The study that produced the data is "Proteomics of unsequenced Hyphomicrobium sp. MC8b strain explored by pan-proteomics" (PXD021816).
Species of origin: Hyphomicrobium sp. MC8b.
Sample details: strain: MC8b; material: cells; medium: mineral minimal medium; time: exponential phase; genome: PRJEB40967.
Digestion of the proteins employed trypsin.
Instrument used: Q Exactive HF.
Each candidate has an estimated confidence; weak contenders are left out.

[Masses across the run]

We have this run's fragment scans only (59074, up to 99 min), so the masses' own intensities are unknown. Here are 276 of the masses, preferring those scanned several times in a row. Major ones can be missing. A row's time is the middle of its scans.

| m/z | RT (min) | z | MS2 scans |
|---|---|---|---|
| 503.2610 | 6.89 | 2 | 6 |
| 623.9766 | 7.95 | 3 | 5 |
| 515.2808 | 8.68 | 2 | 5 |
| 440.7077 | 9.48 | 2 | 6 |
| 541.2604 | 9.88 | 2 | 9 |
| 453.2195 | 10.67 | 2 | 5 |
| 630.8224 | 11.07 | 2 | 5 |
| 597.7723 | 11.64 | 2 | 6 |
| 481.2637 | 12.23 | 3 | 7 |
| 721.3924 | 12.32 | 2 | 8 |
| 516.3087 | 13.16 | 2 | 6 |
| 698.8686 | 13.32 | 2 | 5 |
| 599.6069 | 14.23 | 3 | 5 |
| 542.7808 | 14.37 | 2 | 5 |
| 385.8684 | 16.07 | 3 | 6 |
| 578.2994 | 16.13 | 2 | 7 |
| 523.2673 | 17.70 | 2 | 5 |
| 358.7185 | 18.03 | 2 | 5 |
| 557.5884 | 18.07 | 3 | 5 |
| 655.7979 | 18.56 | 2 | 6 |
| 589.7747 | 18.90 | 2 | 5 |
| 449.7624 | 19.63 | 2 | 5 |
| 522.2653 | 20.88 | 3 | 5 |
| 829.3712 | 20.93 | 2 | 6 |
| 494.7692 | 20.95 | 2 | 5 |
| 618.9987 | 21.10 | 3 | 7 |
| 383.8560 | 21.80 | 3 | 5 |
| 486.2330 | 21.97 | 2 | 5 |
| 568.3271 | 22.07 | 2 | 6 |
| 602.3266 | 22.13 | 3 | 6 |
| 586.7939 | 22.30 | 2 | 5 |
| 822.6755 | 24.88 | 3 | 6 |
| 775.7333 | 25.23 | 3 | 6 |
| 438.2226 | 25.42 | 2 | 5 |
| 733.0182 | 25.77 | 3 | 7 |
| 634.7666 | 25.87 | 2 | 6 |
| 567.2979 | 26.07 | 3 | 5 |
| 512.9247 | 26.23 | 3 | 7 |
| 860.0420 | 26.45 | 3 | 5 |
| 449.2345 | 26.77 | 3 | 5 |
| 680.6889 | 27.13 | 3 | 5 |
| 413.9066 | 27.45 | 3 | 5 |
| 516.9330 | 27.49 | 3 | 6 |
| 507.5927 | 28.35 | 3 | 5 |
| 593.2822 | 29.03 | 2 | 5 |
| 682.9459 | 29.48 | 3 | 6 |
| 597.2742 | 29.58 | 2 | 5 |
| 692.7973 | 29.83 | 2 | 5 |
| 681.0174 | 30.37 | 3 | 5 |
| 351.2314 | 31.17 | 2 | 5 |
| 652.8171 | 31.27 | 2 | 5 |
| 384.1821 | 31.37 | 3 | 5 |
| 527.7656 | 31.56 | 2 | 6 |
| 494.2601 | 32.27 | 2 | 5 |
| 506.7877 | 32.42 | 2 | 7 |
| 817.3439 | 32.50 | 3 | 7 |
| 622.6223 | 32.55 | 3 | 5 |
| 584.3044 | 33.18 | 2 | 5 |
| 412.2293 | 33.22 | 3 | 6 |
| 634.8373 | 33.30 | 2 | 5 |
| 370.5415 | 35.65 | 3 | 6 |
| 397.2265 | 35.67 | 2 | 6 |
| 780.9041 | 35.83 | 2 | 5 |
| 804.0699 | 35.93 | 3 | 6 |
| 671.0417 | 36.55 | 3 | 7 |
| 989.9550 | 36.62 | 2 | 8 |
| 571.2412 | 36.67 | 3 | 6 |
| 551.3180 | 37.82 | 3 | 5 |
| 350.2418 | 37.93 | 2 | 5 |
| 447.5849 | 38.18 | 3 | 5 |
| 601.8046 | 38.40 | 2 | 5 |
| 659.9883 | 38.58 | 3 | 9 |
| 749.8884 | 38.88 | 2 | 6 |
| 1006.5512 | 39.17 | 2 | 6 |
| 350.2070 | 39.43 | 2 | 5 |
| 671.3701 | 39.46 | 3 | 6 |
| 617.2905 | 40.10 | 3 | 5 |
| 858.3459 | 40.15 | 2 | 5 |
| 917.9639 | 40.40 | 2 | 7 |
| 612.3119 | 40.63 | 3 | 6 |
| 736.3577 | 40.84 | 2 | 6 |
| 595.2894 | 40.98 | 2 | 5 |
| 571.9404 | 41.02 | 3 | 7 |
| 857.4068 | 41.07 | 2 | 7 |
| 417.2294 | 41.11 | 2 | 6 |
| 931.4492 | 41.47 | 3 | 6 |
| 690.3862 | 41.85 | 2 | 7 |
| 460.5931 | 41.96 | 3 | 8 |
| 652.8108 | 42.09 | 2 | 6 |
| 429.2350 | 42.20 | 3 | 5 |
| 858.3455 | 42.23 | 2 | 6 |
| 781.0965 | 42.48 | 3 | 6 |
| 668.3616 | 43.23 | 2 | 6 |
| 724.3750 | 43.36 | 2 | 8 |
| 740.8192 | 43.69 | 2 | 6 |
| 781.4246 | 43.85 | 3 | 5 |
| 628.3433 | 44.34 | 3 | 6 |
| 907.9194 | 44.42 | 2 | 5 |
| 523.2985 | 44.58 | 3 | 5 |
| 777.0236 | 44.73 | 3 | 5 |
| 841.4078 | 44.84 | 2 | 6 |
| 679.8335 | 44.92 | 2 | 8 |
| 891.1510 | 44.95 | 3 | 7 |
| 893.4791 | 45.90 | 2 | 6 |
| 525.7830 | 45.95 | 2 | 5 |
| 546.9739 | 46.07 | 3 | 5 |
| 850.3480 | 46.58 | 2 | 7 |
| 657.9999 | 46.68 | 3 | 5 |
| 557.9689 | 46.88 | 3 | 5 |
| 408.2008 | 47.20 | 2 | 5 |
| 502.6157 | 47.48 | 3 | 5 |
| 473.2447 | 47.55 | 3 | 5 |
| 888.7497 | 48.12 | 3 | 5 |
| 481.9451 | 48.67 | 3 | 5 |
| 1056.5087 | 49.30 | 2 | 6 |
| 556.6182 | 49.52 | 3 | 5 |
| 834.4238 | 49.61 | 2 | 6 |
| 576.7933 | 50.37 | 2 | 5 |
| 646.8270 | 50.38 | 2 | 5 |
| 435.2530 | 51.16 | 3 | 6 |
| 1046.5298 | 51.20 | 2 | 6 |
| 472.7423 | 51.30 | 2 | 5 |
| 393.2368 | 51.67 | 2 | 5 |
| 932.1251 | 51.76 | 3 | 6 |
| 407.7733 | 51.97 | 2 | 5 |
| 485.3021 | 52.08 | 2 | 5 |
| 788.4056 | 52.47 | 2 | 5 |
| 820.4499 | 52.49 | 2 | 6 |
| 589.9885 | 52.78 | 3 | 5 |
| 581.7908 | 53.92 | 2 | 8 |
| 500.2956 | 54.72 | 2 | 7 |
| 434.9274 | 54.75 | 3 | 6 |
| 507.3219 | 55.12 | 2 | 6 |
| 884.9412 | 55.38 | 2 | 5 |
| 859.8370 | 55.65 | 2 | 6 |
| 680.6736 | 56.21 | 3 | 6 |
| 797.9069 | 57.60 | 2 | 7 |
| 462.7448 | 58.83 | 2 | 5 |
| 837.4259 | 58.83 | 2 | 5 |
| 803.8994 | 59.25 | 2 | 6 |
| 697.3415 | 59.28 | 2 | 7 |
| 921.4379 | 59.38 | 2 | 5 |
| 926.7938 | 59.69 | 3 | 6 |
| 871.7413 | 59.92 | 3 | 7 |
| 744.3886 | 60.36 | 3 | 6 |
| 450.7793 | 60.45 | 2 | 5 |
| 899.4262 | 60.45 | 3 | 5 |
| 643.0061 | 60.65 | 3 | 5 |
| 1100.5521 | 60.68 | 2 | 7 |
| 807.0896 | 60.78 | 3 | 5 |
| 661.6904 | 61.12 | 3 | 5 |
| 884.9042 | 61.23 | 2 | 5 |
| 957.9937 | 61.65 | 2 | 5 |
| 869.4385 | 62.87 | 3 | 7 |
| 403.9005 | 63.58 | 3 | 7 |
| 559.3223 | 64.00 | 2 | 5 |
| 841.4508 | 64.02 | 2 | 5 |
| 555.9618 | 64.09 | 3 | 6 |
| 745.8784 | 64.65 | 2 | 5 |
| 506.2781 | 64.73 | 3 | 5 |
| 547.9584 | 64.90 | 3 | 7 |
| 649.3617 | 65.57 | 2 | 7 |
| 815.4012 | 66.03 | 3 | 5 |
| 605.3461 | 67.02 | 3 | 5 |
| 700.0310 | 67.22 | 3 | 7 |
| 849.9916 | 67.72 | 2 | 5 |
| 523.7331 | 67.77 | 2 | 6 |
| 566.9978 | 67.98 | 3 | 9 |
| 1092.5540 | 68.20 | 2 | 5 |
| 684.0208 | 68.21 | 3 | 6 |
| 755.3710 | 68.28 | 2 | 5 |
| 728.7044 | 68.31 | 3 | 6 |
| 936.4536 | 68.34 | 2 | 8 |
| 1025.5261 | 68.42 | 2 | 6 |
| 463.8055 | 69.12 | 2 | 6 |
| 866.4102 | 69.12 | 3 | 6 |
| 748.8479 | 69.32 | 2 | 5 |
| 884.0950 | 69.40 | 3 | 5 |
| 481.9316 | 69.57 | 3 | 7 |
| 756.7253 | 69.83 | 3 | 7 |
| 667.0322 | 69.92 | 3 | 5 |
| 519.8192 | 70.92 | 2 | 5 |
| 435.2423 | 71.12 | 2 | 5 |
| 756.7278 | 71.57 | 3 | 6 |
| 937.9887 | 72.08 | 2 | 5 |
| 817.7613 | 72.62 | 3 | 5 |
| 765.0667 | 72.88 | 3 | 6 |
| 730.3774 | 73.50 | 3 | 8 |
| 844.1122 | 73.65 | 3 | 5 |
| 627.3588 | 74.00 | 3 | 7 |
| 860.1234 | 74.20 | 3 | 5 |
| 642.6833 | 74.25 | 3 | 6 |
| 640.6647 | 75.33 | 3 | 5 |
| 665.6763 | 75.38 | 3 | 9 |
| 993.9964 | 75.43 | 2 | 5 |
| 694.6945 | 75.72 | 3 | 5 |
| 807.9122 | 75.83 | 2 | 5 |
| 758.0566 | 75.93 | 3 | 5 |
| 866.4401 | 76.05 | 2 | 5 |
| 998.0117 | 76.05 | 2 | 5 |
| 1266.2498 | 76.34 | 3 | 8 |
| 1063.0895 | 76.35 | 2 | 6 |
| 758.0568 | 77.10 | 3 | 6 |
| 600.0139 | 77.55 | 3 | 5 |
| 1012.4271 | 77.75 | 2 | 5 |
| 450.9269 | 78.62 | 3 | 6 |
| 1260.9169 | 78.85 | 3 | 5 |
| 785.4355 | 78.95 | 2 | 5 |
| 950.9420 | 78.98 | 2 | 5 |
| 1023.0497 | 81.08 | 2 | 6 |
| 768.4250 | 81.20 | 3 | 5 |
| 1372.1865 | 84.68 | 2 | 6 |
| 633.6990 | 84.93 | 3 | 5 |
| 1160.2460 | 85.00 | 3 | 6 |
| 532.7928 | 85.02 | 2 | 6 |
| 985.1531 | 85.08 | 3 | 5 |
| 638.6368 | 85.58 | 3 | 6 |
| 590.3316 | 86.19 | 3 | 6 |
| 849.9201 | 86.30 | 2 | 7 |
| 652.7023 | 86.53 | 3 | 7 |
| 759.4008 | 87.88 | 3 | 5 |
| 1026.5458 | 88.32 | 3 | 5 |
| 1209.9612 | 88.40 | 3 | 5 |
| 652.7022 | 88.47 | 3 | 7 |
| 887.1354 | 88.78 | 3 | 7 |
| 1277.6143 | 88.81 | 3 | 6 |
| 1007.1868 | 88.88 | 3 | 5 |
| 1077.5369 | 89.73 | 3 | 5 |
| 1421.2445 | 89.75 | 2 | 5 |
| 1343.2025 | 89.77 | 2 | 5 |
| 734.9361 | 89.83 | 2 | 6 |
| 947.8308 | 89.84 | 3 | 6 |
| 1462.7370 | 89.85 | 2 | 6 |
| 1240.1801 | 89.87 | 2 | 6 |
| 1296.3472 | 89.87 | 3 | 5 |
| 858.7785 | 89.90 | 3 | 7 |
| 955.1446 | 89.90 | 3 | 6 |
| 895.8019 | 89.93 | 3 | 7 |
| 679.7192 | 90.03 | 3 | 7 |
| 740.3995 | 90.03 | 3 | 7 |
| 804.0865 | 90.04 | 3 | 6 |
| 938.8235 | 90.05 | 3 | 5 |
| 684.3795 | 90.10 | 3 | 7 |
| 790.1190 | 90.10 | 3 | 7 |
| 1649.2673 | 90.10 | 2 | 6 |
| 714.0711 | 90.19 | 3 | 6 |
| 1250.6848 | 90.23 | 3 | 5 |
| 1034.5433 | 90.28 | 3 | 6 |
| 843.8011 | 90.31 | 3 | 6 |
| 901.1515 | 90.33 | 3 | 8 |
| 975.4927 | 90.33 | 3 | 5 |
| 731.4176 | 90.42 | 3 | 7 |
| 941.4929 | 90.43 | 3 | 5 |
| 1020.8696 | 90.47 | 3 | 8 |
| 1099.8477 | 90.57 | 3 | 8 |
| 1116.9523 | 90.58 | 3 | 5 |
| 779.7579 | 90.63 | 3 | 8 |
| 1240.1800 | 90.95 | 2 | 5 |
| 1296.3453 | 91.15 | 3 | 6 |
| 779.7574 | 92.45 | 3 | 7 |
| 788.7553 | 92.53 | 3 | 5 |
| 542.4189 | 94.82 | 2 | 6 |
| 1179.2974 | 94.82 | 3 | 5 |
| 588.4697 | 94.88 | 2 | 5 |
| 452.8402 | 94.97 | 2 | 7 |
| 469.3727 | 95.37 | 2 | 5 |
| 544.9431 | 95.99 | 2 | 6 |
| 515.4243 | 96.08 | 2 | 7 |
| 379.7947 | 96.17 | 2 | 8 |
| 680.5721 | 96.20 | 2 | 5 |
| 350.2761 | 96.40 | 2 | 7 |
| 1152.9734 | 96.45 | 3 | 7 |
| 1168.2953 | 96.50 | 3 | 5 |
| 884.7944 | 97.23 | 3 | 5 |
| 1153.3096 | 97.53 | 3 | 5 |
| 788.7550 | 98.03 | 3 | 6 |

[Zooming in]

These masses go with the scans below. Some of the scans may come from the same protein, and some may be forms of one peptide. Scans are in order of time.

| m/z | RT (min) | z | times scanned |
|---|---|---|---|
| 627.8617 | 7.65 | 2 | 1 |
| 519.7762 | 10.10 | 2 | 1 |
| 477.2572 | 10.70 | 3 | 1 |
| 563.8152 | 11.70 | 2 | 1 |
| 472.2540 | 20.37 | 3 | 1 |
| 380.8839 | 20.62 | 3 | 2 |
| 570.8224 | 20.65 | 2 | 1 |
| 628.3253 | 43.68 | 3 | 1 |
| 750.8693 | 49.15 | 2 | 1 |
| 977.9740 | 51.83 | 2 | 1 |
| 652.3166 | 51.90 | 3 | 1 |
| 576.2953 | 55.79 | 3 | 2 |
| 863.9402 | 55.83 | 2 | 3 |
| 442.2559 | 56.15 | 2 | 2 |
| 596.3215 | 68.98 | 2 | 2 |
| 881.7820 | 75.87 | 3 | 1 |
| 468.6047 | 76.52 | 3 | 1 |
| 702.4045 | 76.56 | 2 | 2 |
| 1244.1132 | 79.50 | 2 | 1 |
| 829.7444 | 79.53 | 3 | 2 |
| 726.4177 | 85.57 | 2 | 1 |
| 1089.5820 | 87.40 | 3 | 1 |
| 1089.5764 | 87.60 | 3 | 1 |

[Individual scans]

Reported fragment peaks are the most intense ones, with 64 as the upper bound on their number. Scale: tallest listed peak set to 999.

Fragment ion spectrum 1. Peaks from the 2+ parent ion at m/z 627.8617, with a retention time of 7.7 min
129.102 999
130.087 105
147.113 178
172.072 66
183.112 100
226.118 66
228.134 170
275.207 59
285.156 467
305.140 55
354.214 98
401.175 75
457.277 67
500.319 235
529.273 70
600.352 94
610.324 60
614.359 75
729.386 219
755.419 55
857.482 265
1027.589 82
Shortlist: {"LNGIKDNPGAKK": 0.99}
Source protein: Large ribosomal subunit protein uL15 (rplO, N0BDG5, Hyphomicrobium denitrificans)
Ions assigned: y1-H2O = 129.102, y1-NH3 = 130.087, y1 = 147.113, internal-NG = 172.072, internal-PGA = 226.118, b2 = 228.134, y2 = 275.207, b3 = 285.156, internal-PGAK = 354.214, y5 = 500.319, y6 = 614.359, y7 = 729.386, y8 = 857.482, y10 = 1027.589

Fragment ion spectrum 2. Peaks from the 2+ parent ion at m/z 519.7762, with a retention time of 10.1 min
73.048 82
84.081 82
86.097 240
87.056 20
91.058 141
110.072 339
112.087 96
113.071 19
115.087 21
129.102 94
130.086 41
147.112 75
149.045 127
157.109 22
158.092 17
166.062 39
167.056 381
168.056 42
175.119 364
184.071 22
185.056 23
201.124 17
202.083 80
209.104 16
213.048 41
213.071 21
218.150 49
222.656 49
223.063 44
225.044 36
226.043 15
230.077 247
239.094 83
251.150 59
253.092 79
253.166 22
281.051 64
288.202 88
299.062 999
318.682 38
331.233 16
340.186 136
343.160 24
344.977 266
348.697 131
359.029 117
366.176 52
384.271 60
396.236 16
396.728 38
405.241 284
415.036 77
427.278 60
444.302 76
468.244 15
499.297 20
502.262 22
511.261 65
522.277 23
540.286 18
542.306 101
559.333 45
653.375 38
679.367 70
Shortlist: {"NDIHDLRR": 0.80}
Source protein: Acyl-[acyl-carrier-protein]--UDP-N-acetylglucosamine O-acyltransferase (lpxA, A0A1I7NFX6, Hyphomicrobium facile), if the peptide is right
Ions assigned: imm(L/I) = 86.097, a1 = 87.056, imm(H) = 110.072, imm(R-NH3) = 112.087, y1-H2O = 157.109, y1-NH3 = 158.092, y1 = 175.119, a2 = 202.083, b2-NH3 = 213.048, b2 = 230.077, y5-NH3^2 = 340.186, b3 = 343.160, y5^2 = 348.697, internal-DIH = 366.176, y6-H2O^2 = 396.236, y6-NH3^2 = 396.728, y6^2 = 405.241, y3-NH3 = 427.278, y3 = 444.302, p-NH3^2 = 511.261, internal-HDLR = 522.277, y4-NH3 = 542.306, y4 = 559.333, y5-NH3 = 679.367

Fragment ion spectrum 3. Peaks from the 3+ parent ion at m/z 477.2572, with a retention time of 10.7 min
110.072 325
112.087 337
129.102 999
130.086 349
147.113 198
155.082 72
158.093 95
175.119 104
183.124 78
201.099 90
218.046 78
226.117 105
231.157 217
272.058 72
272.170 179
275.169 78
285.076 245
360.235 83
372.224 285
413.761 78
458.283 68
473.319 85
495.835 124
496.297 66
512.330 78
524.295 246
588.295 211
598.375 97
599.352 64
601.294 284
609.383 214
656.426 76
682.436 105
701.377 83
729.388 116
Shortlist: {"M[+15.9949]RLNGIKDNPGAK": 0.99}
Source protein: Large ribosomal subunit protein uL15 (rplO, N0BDG5, Hyphomicrobium denitrificans)
Ions assigned: imm(R-NH3) = 112.087, y1-H2O = 129.102, y1-NH3 = 130.086, y1 = 147.113, internal-PGA = 226.117, y3 = 275.169, y4 = 372.224, b5-CH4SO = 524.295, b5 = 588.295, y6 = 601.294, b6 = 701.377, y7 = 729.388

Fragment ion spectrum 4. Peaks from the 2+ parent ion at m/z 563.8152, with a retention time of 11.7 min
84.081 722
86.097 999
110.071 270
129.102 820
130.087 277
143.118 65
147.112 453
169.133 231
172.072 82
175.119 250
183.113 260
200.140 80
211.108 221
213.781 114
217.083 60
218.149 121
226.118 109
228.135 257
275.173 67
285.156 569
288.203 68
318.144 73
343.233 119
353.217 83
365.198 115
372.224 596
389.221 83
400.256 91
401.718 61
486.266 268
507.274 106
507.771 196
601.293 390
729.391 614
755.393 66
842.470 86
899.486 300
Compared with scan 1, the neutral mass is about 128.09 Da lighter. Shared peaks include scan 1's b2, b3 and y1. Moved by the same mass: scan 1's y5 to 372.224 (y4 here), y6 to 486.266 (y5 here), y7 to 601.293 (y6 here), y8 to 729.391 (y7 here), y10 to 899.486 (y9 here).
Shortlist: {"LNGIKDNPGAK": 0.99}
Source protein: Large ribosomal subunit protein uL15 (rplO, N0BDG5, Hyphomicrobium denitrificans)
Ions assigned: imm(K-NH3) = 84.081, imm(L/I) = 86.097, y1-H2O = 129.102, y1-NH3 = 130.087, y1 = 147.112, internal-NG = 172.072, a2 = 200.140, b2-NH3 = 211.108, y2 = 218.149, internal-PGA = 226.118, b2 = 228.135, y3 = 275.173, b3 = 285.156, y7^2 = 365.198, y4 = 372.224, y5 = 486.266, y10^2 = 507.274, y6 = 601.293, y7 = 729.391, y8 = 842.470, y9 = 899.486

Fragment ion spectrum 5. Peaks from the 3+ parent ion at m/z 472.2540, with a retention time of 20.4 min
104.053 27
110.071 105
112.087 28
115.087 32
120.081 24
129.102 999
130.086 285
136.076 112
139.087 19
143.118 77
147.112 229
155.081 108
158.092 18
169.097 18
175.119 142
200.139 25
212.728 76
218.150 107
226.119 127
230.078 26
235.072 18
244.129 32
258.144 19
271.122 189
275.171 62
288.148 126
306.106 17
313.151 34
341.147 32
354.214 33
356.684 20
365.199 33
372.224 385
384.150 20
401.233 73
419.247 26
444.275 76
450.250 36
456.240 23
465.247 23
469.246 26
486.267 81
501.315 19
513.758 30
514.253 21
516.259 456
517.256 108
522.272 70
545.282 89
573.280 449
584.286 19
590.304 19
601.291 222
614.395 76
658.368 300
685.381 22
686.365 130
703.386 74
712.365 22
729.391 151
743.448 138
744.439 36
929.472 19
Against scan 3, the neutral mass is about 15.01 Da lighter. Shared peaks include scan 3's y1, y3, y4, y6 and y7. Moved by the same mass: scan 3's b5 to 573.280, b6 to 686.365.
Shortlist: {"MRLN[+0.9840]GIKDNPGAK": 0.99}
Source protein: Large ribosomal subunit protein uL15 (rplO, N0BDG5, Hyphomicrobium denitrificans)
Ions assigned: imm(M) = 104.053, imm(R-NH3) = 112.087, y1-H2O = 129.102, y1-NH3 = 130.086, y1 = 147.112, internal-PG = 155.081, y2-H2O = 200.139, y2 = 218.150, internal-PGA = 226.119, internal-DN = 230.078, internal-KD = 244.129, y3-NH3 = 258.144, b2-NH3 = 271.122, y3 = 275.171, b2 = 288.148, y4-H2O = 354.214, y7-NH3^2 = 356.684, y7^2 = 365.199, y4 = 372.224, internal-DNPG = 384.150, b3 = 401.233, y9^2 = 450.250, b8-H2O^2 = 456.240, b8^2 = 465.247, y5 = 486.267, b9-NH3^2 = 513.758, b4 = 516.259, b9^2 = 522.272, a5 = 545.282, b5 = 573.280, b11-H2O^2 = 590.304, y6 = 601.291, a6 = 658.368, b6 = 686.365, y7-NH3 = 712.365, y7 = 729.391

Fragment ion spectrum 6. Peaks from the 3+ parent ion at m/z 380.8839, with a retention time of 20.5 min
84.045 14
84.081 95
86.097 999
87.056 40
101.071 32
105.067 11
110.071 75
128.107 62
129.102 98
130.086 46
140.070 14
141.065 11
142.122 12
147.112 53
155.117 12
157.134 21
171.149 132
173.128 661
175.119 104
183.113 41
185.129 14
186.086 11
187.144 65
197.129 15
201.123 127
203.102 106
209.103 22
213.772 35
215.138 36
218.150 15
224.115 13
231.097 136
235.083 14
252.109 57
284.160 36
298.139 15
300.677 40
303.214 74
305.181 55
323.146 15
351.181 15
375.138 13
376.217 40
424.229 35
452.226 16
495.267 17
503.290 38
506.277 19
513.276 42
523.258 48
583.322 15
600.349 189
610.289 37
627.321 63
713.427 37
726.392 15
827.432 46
Shortlist: {"ISITVNHASAK": 0.99}
Source protein: a variant or close relative of Large ribosomal subunit protein uL15 (rplO, N0BDG5, Hyphomicrobium denitrificans)
Ions assigned: imm(K-NH3) = 84.081, imm(L/I) = 86.097, imm(N) = 87.056, imm(H) = 110.071, y1-H2O = 129.102, y1-NH3 = 130.086, y1 = 147.112, a2 = 173.128, b2-H2O = 183.113, internal-IT-CO = 187.144, internal-IT-H2O = 197.129, b2 = 201.123, internal-HA = 209.103, internal-IT = 215.138, y2 = 218.150, internal-NH-CO = 224.115, internal-NH = 252.109, y3 = 305.181, internal-NHA = 323.146, y4 = 376.217, internal-TVNH = 452.226, y5-H2O = 495.267, y5 = 513.276, y6-NH3 = 610.289, y6 = 627.321, y7 = 726.392, y8 = 827.432

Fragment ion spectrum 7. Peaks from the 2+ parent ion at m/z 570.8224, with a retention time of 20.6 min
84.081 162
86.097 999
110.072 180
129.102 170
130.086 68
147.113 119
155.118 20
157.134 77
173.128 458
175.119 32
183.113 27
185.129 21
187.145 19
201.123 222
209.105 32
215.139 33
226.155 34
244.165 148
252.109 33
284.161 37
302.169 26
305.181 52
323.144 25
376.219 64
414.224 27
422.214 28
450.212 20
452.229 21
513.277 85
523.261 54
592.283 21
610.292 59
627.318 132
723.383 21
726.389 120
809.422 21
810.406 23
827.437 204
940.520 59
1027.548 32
Same neutral mass as scan 6, at another charge and at about the same time. The peaks in common include scan 6's b2, y1, y3, y4, y5, y6, y7 and y8.
Shortlist: {"ISITVNHASAK": 0.99}
Source protein: a variant or close relative of Large ribosomal subunit protein uL15 (rplO, N0BDG5, Hyphomicrobium denitrificans)
Ions assigned: imm(K-NH3) = 84.081, imm(L/I) = 86.097, imm(H) = 110.072, y1-H2O = 129.102, y1-NH3 = 130.086, y1 = 147.113, a2 = 173.128, b2-H2O = 183.113, internal-IT-CO = 187.145, b2 = 201.123, internal-HA = 209.105, internal-IT = 215.139, internal-NH = 252.109, internal-SIT-H2O = 284.161, internal-SIT = 302.169, y3 = 305.181, internal-NHA = 323.144, y4 = 376.219, y8^2 = 414.224, internal-VNHA = 422.214, y5 = 513.277, y6-NH3 = 610.292, y6 = 627.318, y7 = 726.389, y8-H2O = 809.422, y8-NH3 = 810.406, y8 = 827.437, y9 = 940.520, y10 = 1027.548

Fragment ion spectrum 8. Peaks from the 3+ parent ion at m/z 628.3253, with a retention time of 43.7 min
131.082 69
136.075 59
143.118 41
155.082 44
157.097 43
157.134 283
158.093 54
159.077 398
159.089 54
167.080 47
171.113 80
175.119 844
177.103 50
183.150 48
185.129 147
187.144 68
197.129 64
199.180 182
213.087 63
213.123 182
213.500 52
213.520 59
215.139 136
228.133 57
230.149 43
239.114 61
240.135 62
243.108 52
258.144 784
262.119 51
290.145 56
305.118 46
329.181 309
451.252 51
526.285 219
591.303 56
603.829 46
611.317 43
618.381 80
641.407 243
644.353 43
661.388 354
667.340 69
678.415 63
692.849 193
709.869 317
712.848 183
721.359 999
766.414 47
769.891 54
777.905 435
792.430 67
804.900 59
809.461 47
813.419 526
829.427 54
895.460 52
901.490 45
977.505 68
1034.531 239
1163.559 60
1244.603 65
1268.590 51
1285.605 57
Shortlist: {"TGVAIGGFEGGQMPLHRR": 0.90}
Source protein: Large ribosomal subunit protein uL15 (rplO, N0BDG5, Hyphomicrobium denitrificans)
Ions assigned: a2 = 131.082, internal-VA-CO = 143.118, internal-GV = 157.097, internal-AI-CO = 157.134, y1-NH3 = 158.093, b2 = 159.077, internal-VA = 171.113, y1 = 175.119, internal-AI = 185.129, internal-GVA = 228.133, a3 = 230.149, b3-H2O = 240.135, internal-GGQ = 243.108, b3 = 258.144, internal-GGF = 262.119, b4 = 329.181, y3-NH3 = 451.252, y9^2 = 526.285, y5-NH3 = 661.388, y5 = 678.415, y12^2 = 692.849, y13-NH3^2 = 712.848, y13^2 = 721.359, y14^2 = 777.905, y6-NH3 = 792.430, y15-NH3^2 = 804.900, y6 = 809.461, y15^2 = 813.419, y8-NH3 = 977.505, y9-NH3 = 1034.531

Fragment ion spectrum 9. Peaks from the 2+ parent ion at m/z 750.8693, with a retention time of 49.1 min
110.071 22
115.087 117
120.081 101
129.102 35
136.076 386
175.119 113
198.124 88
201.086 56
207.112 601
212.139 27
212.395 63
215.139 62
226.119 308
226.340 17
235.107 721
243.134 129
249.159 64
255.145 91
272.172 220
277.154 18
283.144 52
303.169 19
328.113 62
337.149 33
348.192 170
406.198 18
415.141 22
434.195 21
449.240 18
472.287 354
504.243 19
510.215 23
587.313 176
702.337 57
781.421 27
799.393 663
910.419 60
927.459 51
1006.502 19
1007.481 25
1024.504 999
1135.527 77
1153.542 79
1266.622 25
Shortlist: unassigned

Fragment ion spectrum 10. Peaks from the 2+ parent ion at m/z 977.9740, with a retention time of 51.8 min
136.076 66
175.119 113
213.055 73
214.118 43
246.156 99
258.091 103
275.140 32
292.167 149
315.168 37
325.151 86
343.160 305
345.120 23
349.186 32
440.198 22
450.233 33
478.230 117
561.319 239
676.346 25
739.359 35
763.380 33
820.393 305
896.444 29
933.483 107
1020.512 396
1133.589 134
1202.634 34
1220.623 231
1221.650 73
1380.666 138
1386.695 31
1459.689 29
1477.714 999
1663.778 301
Shortlist: {"YKGEPC[+57.0215]SLTVGSDC[+57.0215]IIR": 0.99}
Source protein: Acyl-[acyl-carrier-protein]--UDP-N-acetylglucosamine O-acyltransferase (lpxA, A0A1I7NFX6, Hyphomicrobium facile)
Ions assigned: imm(Y) = 136.076, y1 = 175.119, internal-PC[+57.0215] = 258.091, b2-NH3 = 275.140, b2 = 292.167, internal-KGE = 315.168, b3 = 349.186, a4 = 450.233, b4 = 478.230, y4 = 561.319, y5 = 676.346, y13^2 = 739.359, y6 = 763.380, y7 = 820.393, y16^2 = 896.444, y9 = 1020.512, y10 = 1133.589, y11-H2O = 1202.634, y11 = 1220.623, y12 = 1380.666, y13-H2O = 1459.689, y13 = 1477.714, y15 = 1663.778

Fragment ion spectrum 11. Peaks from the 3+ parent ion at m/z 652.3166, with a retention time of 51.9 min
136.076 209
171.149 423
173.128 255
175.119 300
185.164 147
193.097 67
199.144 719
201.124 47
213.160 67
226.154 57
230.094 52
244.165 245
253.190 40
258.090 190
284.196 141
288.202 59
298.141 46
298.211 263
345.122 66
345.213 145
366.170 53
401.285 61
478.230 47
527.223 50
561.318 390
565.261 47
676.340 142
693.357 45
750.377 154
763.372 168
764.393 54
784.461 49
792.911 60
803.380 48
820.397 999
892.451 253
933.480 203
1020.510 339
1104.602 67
Same neutral mass as scan 10, in a different charge state and at about the same time. The peaks in common include scan 10's b4, y1, y4, y5, y6, y7 and y9.
Shortlist: {"YKGEPC[+57.0215]SLTVGSDC[+57.0215]IIR": 0.99}
Source protein: Acyl-[acyl-carrier-protein]--UDP-N-acetylglucosamine O-acyltransferase (lpxA, A0A1I7NFX6, Hyphomicrobium facile)
Ions assigned: imm(Y) = 136.076, internal-SL-CO = 173.128, y1 = 175.119, internal-SL = 201.124, internal-PC[+57.0215]-CO = 230.094, internal-PC[+57.0215] = 258.090, y2 = 288.202, internal-PC[+57.0215]S = 345.122, y3 = 401.285, b4 = 478.230, y4 = 561.318, y5 = 676.340, y6 = 763.372, y7-NH3 = 803.380, y7 = 820.397, y9 = 1020.510
Likely interfering peptide: VVVIAAGGGSFTPK (2+, m/z 651.88): b2 = 199.144, y2 = 244.165, b3 = 298.211, y3 = 345.213, y7 = 693.357, y8 = 750.377, y10 = 892.451, y12 = 1104.602

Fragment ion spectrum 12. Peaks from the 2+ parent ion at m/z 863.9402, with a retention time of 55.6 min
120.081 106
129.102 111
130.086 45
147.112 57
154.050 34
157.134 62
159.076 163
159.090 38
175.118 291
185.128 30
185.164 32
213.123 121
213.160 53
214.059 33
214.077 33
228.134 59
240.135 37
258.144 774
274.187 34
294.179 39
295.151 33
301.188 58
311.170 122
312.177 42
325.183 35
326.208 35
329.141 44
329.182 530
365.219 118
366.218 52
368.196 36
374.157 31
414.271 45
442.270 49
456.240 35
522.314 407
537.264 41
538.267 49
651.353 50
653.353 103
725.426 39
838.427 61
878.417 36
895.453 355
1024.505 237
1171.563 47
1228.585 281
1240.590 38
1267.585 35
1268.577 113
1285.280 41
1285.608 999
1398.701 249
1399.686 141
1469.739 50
Relative to scan 8, the neutral mass is about 156.09 Da lighter. The peaks in common include scan 8's b2, b3, b4 and y1. Shifted by that mass: scan 8's y5 to 522.314 (y4 here).
Shortlist: {"TGVAIGGFEGGQMPLHR": 0.99}
Source protein: Large ribosomal subunit protein uL15 (rplO, N0BDG5, Hyphomicrobium denitrificans)
Ions assigned: imm(F) = 120.081, internal-AI-CO = 157.134, b2 = 159.076, y1 = 175.118, internal-AI = 185.128, internal-GVA = 228.134, b3-H2O = 240.135, b3 = 258.144, y2-NH3 = 295.151, a4 = 301.188, b4-H2O = 311.170, y2 = 312.177, b4 = 329.182, a5 = 414.271, b5 = 442.270, y4 = 522.314, y5 = 653.353, y7 = 838.427, y8 = 895.453, y9 = 1024.505, y10 = 1171.563, y11 = 1228.585, y12-NH3 = 1268.577, y12 = 1285.608, y13 = 1398.701, y14 = 1469.739

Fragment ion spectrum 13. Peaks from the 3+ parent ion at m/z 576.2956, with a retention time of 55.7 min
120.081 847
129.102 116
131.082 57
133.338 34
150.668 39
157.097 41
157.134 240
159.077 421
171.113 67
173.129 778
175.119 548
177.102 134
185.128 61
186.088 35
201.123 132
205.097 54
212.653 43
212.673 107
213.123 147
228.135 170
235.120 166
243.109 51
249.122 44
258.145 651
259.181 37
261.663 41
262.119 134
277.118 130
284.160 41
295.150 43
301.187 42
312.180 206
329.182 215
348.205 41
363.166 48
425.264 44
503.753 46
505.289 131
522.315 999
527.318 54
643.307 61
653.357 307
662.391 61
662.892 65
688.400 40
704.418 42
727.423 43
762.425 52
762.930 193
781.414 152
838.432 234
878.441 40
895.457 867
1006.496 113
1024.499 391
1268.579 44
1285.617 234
Same neutral mass as scan 12, in a different charge state and at about the same time. The peaks in common include scan 12's y1, y2, y4, y5, y7, y8, y9 and y12.
Shortlist: {"TGVAIGGFEGGQMPLHR": 0.99}
Source protein: Large ribosomal subunit protein uL15 (rplO, N0BDG5, Hyphomicrobium denitrificans)
Ions assigned: imm(F) = 120.081, internal-GV-CO = 129.102, a2 = 131.082, internal-GV = 157.097, internal-AI-CO = 157.134, b2 = 159.077, internal-VA = 171.113, y1 = 175.119, internal-GF-CO = 177.102, internal-AI = 185.128, internal-GQ = 186.088, internal-GF = 205.097, internal-GVA = 228.135, internal-GGQ = 243.109, internal-FE-CO = 249.122, b3 = 258.145, y4^2 = 261.663, internal-GGF = 262.119, internal-FE = 277.118, y2-NH3 = 295.150, a4 = 301.187, y2 = 312.180, b4 = 329.182, internal-PLH = 348.205, y3 = 425.264, y9-H2O^2 = 503.753, y4-NH3 = 505.289, y4 = 522.315, y12^2 = 643.307, y5 = 653.357, y6 = 781.414, y7 = 838.432, y8 = 895.457, y9-H2O = 1006.496, y9 = 1024.499, y12-NH3 = 1268.579, y12 = 1285.617

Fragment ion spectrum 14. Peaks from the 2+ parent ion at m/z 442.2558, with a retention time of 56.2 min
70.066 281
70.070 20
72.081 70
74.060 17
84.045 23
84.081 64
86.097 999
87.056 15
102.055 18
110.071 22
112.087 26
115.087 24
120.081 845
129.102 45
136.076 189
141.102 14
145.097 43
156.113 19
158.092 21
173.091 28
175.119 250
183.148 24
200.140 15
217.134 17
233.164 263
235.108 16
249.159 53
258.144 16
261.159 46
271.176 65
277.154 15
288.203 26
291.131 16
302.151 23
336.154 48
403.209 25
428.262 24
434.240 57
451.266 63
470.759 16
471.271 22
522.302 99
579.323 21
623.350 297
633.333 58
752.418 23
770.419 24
Shortlist: {"LFTAYLR": 0.99}
Source protein: YcjX-like protein (SAMN04488557_3721, A0A1I7NVD0, Hyphomicrobium facile)
Ions assigned: imm(T) = 74.060, imm(L/I) = 86.097, imm(R-NH3) = 112.087, imm(F) = 120.081, imm(Y) = 136.076, internal-TA-CO = 145.097, y1-NH3 = 158.092, internal-TA = 173.091, y1 = 175.119, a2 = 233.164, internal-AY = 235.108, internal-YL-CO = 249.159, b2 = 261.159, y2-NH3 = 271.176, internal-YL = 277.154, y2 = 288.203, internal-TAY = 336.154, y3-NH3 = 434.240, y3 = 451.266, y4 = 522.302, y5 = 623.350, y6 = 770.419

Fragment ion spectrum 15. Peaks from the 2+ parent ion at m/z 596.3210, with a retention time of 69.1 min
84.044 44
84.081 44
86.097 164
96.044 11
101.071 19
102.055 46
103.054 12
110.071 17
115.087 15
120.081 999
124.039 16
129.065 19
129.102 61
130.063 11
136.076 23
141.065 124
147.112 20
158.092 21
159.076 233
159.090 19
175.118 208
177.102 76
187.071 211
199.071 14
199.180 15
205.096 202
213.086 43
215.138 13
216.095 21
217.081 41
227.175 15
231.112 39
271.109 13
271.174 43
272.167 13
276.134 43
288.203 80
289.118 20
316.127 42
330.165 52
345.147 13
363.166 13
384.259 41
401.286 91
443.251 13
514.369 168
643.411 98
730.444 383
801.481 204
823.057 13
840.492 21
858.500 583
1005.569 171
Shortlist: not identified

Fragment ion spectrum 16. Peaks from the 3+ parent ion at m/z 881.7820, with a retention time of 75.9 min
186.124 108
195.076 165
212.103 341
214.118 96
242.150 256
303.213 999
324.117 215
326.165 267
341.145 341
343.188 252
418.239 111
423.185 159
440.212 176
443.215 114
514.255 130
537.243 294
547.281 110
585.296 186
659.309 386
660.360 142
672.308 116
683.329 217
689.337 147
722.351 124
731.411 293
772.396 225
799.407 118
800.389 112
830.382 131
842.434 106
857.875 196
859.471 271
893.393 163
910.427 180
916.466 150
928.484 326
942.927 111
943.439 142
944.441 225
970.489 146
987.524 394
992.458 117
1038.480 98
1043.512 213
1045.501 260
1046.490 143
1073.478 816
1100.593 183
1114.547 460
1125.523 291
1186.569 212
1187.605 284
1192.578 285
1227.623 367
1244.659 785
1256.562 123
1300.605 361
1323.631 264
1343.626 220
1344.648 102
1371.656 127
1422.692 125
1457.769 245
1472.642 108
Shortlist: {"WRPQDFNEINVGTLQQAIDDKR": 0.90}
Source protein: Large ribosomal subunit protein uL15 (rplO, N0BDG5, Hyphomicrobium denitrificans)
Ions assigned: y2 = 303.213, internal-PQD = 341.145, b2 = 343.188, y3 = 418.239, b8^2 = 537.243, b5 = 683.329, b7 = 944.441, b8 = 1073.478, b9 = 1186.569, y11-NH3 = 1227.623, y11 = 1244.659, b10 = 1300.605, y13 = 1457.769
Likely interfering peptide: STSFLIADGVLPSNEGR (2+, m/z 881.95): b4 = 423.185, y6 = 659.309, y7 = 772.396, y9 = 928.484, y10 = 1043.512, y11 = 1114.547

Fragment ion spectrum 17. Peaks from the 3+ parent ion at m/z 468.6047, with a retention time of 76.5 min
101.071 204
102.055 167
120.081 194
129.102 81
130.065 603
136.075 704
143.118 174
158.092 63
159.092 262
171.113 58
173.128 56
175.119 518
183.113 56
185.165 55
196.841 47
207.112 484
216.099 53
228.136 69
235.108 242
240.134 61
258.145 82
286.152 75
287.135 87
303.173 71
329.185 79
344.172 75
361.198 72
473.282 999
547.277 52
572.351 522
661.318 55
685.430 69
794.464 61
Shortlist: {"AYLSGLNIVGLQR": 0.99}
Source protein: Acyl-[acyl-carrier-protein]--UDP-N-acetylglucosamine O-acyltransferase (lpxA, A0A1I7NFX6, Hyphomicrobium facile)
Ions assigned: imm(Q) = 101.071, imm(Y) = 136.075, internal-GL-CO = 143.118, y1-NH3 = 158.092, internal-GL = 171.113, y1 = 175.119, a2 = 207.112, internal-LN = 228.136, b2 = 235.108, internal-LSG-H2O = 240.134, internal-LSG = 258.145, y2-NH3 = 286.152, y2 = 303.173, y4 = 473.282, y5 = 572.351, y6 = 685.430

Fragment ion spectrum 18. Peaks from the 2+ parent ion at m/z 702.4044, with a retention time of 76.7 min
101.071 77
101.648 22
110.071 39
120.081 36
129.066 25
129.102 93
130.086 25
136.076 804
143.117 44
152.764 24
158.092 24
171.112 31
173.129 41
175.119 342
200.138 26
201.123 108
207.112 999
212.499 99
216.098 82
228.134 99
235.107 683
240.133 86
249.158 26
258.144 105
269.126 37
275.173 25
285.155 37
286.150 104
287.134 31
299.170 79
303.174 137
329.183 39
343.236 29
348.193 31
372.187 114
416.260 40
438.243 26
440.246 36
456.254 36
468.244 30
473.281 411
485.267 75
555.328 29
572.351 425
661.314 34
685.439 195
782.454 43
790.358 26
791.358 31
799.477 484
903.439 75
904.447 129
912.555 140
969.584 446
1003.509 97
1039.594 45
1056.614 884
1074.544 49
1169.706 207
Same neutral mass as scan 17, at another charge and at about the same time. The peaks in common include scan 17's b2, y1, y2, y4, y5 and y6.
Shortlist: {"AYLSGLNIVGLQR": 0.99}
Source protein: Acyl-[acyl-carrier-protein]--UDP-N-acetylglucosamine O-acyltransferase (lpxA, A0A1I7NFX6, Hyphomicrobium facile)
Ions assigned: imm(Q) = 101.071, imm(Y) = 136.076, internal-GL-CO = 143.117, y1-NH3 = 158.092, internal-GL = 171.112, internal-LS-CO = 173.129, y1 = 175.119, internal-LN-CO = 200.138, internal-LS = 201.123, a2 = 207.112, internal-LN = 228.134, b2 = 235.107, internal-LSG-H2O = 240.133, internal-LSG = 258.144, internal-GLN = 285.155, y2-NH3 = 286.150, internal-GLQ = 299.170, y2 = 303.174, b3 = 348.193, internal-SGLN = 372.187, y3 = 416.260, y4-NH3 = 456.254, y4 = 473.281, y5-NH3 = 555.328, y5 = 572.351, y6 = 685.439, y7-NH3 = 782.454, y7 = 799.477, y8 = 912.555, y9 = 969.584, y10-NH3 = 1039.594, y10 = 1056.614, y11 = 1169.706

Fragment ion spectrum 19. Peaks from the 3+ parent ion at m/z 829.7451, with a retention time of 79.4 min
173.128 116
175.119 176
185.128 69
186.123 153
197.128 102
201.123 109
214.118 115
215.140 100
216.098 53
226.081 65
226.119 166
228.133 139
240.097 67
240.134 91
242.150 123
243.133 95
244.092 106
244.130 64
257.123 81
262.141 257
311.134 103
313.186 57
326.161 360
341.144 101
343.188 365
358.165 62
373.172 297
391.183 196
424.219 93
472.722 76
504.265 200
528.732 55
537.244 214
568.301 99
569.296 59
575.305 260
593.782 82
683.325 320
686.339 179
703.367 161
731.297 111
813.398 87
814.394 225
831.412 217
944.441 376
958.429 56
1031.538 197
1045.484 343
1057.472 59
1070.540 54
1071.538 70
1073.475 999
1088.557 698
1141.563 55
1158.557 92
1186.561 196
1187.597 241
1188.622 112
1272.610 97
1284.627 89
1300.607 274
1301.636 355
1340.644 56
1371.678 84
Relative to scan 16, the neutral mass is about 156.11 Da lighter. Recurring here: that scan's b2, b5, b7, b8, b8^2, b9 and b10. Moved by the same mass: that scan's y11 to 1088.557 (y10 here).
Shortlist: {"WRPQDFNEINVGTLQQAIDDK": 0.99}
Source protein: Large ribosomal subunit protein uL15 (rplO, N0BDG5, Hyphomicrobium denitrificans)
Ions assigned: internal-AI = 185.128, internal-NV-CO = 186.123, internal-TL-H2O = 197.128, internal-NV = 214.118, internal-TL = 215.140, internal-QD-CO = 216.098, internal-PQ = 226.119, internal-IN = 228.133, internal-LQ = 242.150, internal-EI = 243.133, internal-QD = 244.092, y2-H2O = 244.130, internal-QQ = 257.123, y2 = 262.141, internal-QAI = 313.186, b2-NH3 = 326.161, internal-PQD = 341.144, b2 = 343.188, b7^2 = 472.722, b8-NH3^2 = 528.732, b8^2 = 537.244, b4 = 568.301, b9^2 = 593.782, b5 = 683.325, internal-PQDFNE = 731.297, b7 = 944.441, y9 = 1031.538, a8 = 1045.484, y10-H2O = 1070.540, y10-NH3 = 1071.538, b8 = 1073.475, y10 = 1088.557, b9 = 1186.561, a10 = 1272.610, b10 = 1300.607

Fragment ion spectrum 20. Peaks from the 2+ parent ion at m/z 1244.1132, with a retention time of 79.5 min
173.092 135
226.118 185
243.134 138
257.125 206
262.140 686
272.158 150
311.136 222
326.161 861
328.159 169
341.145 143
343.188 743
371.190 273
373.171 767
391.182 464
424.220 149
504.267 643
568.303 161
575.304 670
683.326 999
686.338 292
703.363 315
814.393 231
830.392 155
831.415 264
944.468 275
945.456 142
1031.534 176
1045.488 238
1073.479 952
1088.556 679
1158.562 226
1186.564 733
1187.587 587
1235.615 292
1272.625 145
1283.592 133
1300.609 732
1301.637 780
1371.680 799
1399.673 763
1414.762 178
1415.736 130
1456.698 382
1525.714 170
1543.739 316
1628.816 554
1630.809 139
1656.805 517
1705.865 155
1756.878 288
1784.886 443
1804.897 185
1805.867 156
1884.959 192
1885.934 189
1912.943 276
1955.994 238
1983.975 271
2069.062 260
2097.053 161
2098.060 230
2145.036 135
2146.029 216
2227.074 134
Same neutral mass as scan 19, at another charge and at about the same time. The peaks in common include scan 19's b4, b5, b8, b9, b10, y2, y9 and y10.
Shortlist: {"WRPQDFNEINVGTLQQAIDDK": 0.99}
Source protein: Large ribosomal subunit protein uL15 (rplO, N0BDG5, Hyphomicrobium denitrificans)
Ions assigned: y2 = 262.140, internal-GTL = 272.158, b2-NH3 = 326.161, internal-QQA = 328.159, internal-PQD = 341.145, b2 = 343.188, b4 = 568.303, b5 = 683.326, b6 = 830.392, y9 = 1031.534, a8 = 1045.488, b8 = 1073.479, y10 = 1088.556, a9 = 1158.562, b9 = 1186.564, p-NH3^2 = 1235.615, b10-NH3 = 1283.592, b10 = 1300.609, a11 = 1371.680, b11 = 1399.673, y13 = 1414.762, b12 = 1456.698, y16 = 1804.897, y19 = 2145.036, y19 iso1 = 2146.029

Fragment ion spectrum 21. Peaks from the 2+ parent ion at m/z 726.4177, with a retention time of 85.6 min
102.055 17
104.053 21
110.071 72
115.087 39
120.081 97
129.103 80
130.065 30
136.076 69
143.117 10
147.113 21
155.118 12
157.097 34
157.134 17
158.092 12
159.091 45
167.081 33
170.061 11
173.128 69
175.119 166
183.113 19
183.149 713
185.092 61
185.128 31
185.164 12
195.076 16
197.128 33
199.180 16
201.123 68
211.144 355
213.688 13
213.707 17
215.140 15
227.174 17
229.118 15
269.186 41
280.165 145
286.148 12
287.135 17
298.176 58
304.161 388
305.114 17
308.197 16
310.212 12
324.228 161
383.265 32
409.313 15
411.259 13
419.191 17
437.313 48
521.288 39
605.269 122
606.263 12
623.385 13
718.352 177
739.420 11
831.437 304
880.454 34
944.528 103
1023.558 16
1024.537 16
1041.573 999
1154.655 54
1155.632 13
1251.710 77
Shortlist: {"LSPLPILLWDER": 0.99}
Source protein: Putative pre-16S rRNA nuclease (HYPDE_35168, N0BF03, Hyphomicrobium denitrificans)
Ions assigned: imm(E) = 102.055, internal-SP-CO = 157.097, y1-NH3 = 158.092, imm(W) = 159.091, internal-SP-H2O = 167.081, a2 = 173.128, y1 = 175.119, b2-H2O = 183.113, internal-PL-CO = 183.149, internal-SP = 185.092, internal-IL-CO = 199.180, b2 = 201.123, internal-PL = 211.144, internal-IL = 227.174, b3-H2O = 280.165, y2-H2O = 286.148, y2-NH3 = 287.135, b3 = 298.176, y2 = 304.161, internal-PLP = 308.197, internal-LPI = 324.228, a4 = 383.265, b4 = 411.259, y3 = 419.191, internal-LPIL = 437.313, y8^2 = 521.288, y4 = 605.269, y5 = 718.352, y6 = 831.437, y7 = 944.528, y8-H2O = 1023.558, y8-NH3 = 1024.537, y8 = 1041.573, y9 = 1154.655, y10 = 1251.710

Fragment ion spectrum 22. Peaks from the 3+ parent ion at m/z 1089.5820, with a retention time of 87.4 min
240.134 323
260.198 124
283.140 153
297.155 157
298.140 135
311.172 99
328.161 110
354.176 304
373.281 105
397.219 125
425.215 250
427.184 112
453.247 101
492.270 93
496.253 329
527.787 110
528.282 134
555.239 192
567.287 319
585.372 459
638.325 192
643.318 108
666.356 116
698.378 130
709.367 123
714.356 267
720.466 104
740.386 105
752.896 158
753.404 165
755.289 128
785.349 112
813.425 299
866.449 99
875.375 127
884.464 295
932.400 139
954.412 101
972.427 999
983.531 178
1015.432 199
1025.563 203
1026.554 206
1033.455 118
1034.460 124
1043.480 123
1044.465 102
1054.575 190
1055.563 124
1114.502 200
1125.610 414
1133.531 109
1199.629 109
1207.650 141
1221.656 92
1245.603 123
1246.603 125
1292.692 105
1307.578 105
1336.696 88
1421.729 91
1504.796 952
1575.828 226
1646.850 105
Shortlist: {"WGVSAAAAVAVAAAPGAGAAAAPAEEQTEFTVILK": 0.90}
Ions assigned: internal-AAP = 240.134, y2 = 260.198, internal-PGAG = 283.140, internal-AAPG = 297.155, internal-PAE = 298.140, internal-AAAP = 311.172, internal-PGAGA = 354.176, y3 = 373.281, internal-PGAGAA = 425.215, internal-PAEE = 427.184, internal-PAEEQ = 555.239, b7 = 643.318, b8 = 714.356, y6 = 720.466, y13^2 = 752.896, y13^2 iso1 = 753.404, b9 = 813.425, b10-H2O = 866.449, b10 = 884.464, b11 = 983.531, b12 = 1054.575, b13 = 1125.610, y10 = 1207.650, y11 = 1336.696, b17 = 1421.729, y13 = 1504.796, y14 = 1575.828, y15 = 1646.850

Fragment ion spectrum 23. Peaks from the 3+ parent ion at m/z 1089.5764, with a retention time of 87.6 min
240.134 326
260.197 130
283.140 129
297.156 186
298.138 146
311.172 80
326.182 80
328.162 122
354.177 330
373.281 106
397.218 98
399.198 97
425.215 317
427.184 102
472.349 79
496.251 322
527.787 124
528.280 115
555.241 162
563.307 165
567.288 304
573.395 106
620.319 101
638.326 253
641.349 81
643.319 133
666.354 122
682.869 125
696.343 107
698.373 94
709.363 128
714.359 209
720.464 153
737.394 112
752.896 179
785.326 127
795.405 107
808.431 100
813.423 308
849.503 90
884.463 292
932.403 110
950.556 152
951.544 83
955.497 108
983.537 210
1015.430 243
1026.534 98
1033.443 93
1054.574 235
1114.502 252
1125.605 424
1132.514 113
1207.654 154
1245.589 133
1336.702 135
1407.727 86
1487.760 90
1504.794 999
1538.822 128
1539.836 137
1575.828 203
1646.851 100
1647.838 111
Same precursor as scan 22 and at about the same time. The peaks in common include scan 22's y3, y6, y10, y11, y13, y13^2, y14 and y15.
Shortlist: {"WGVSAAAAVAVAAAPGAGAAAAPAEEQTEFTVILK": 0.98}
Ions assigned: internal-AAP = 240.134, y2 = 260.197, internal-PGAG = 283.140, internal-AAPG = 297.156, internal-PAE = 298.138, internal-AAAP = 311.172, internal-PGAGA = 354.177, y3 = 373.281, internal-PGAGAA = 425.215, internal-PAEE = 427.184, y4 = 472.349, internal-PAEEQ = 555.241, y5 = 573.395, b7 = 643.319, b8-H2O = 696.343, b8 = 714.359, y6 = 720.464, y13^2 = 752.896, b9-H2O = 795.405, b9 = 813.423, y7 = 849.503, b10 = 884.463, y8 = 950.556, b11 = 983.537, b12 = 1054.574, b13 = 1125.605, y10 = 1207.654, y11 = 1336.702, y12 = 1407.727, y13-NH3 = 1487.760, y13 = 1504.794, y14 = 1575.828, y15 = 1646.851

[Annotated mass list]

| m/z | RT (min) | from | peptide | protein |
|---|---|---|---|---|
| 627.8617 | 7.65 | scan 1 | LNGIKDNPGAKK | rplO |
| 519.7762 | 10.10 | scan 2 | NDIHDLRR (uncertain) | lpxA, if the peptide is right |
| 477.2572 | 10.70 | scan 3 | M[+15.9949]RLNGIKDNPGAK | rplO |
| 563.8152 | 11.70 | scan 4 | LNGIKDNPGAK | rplO |
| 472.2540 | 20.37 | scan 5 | MRLN[+0.9840]GIKDNPGAK | rplO |
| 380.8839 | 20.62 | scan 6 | ISITVNHASAK | a variant or close relative of rplO |
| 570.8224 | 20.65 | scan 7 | ISITVNHASAK | a variant or close relative of rplO |
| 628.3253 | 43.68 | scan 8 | TGVAIGGFEGGQMPLHRR | rplO |
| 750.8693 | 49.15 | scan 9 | unknown | - |
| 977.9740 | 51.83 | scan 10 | YKGEPC[+57.0215]SLTVGSDC[+57.0215]IIR | lpxA |
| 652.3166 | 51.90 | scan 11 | YKGEPC[+57.0215]SLTVGSDC[+57.0215]IIR | lpxA |
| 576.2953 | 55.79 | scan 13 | TGVAIGGFEGGQMPLHR | rplO |
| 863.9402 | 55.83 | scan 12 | TGVAIGGFEGGQMPLHR | rplO |
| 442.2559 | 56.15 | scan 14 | LFTAYLR | YcjX-like protein (A0A1I7NVD0) |
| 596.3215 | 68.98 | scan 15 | unknown | - |
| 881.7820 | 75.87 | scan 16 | WRPQDFNEINVGTLQQAIDDKR | rplO |
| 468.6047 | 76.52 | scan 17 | AYLSGLNIVGLQR | lpxA |
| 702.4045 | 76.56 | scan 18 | AYLSGLNIVGLQR | lpxA |
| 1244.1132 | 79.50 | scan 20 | WRPQDFNEINVGTLQQAIDDK | rplO |
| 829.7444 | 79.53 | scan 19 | WRPQDFNEINVGTLQQAIDDK | rplO |
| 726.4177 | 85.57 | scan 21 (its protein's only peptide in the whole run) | LSPLPILLWDER | Putative pre-16S rRNA nuclease (N0BF03) (rests on one peptide) |
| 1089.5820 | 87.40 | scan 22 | WGVSAAAAVAVAAAPGAGAAAAPAEEQTEFTVILK | - |
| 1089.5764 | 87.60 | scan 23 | WGVSAAAAVAVAAAPGAGAAAAPAEEQTEFTVILK | - |

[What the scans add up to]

- Scans 1, 3, 4, 5, 6, 7, 8, 12, 13, 16, 19 and 20: 8 peptides of Large ribosomal subunit protein uL15 (rplO, N0BDG5, Hyphomicrobium denitrificans) or of its close relatives.
- Scans 10, 11, 17 and 18: 2 peptides of Acyl-[acyl-carrier-protein]--UDP-N-acetylglucosamine O-acyltransferase (lpxA, A0A1I7NFX6, Hyphomicrobium facile). These scans cover residues 75-91 and 190-202 of its 268 residues. Scan 2 may belong here too.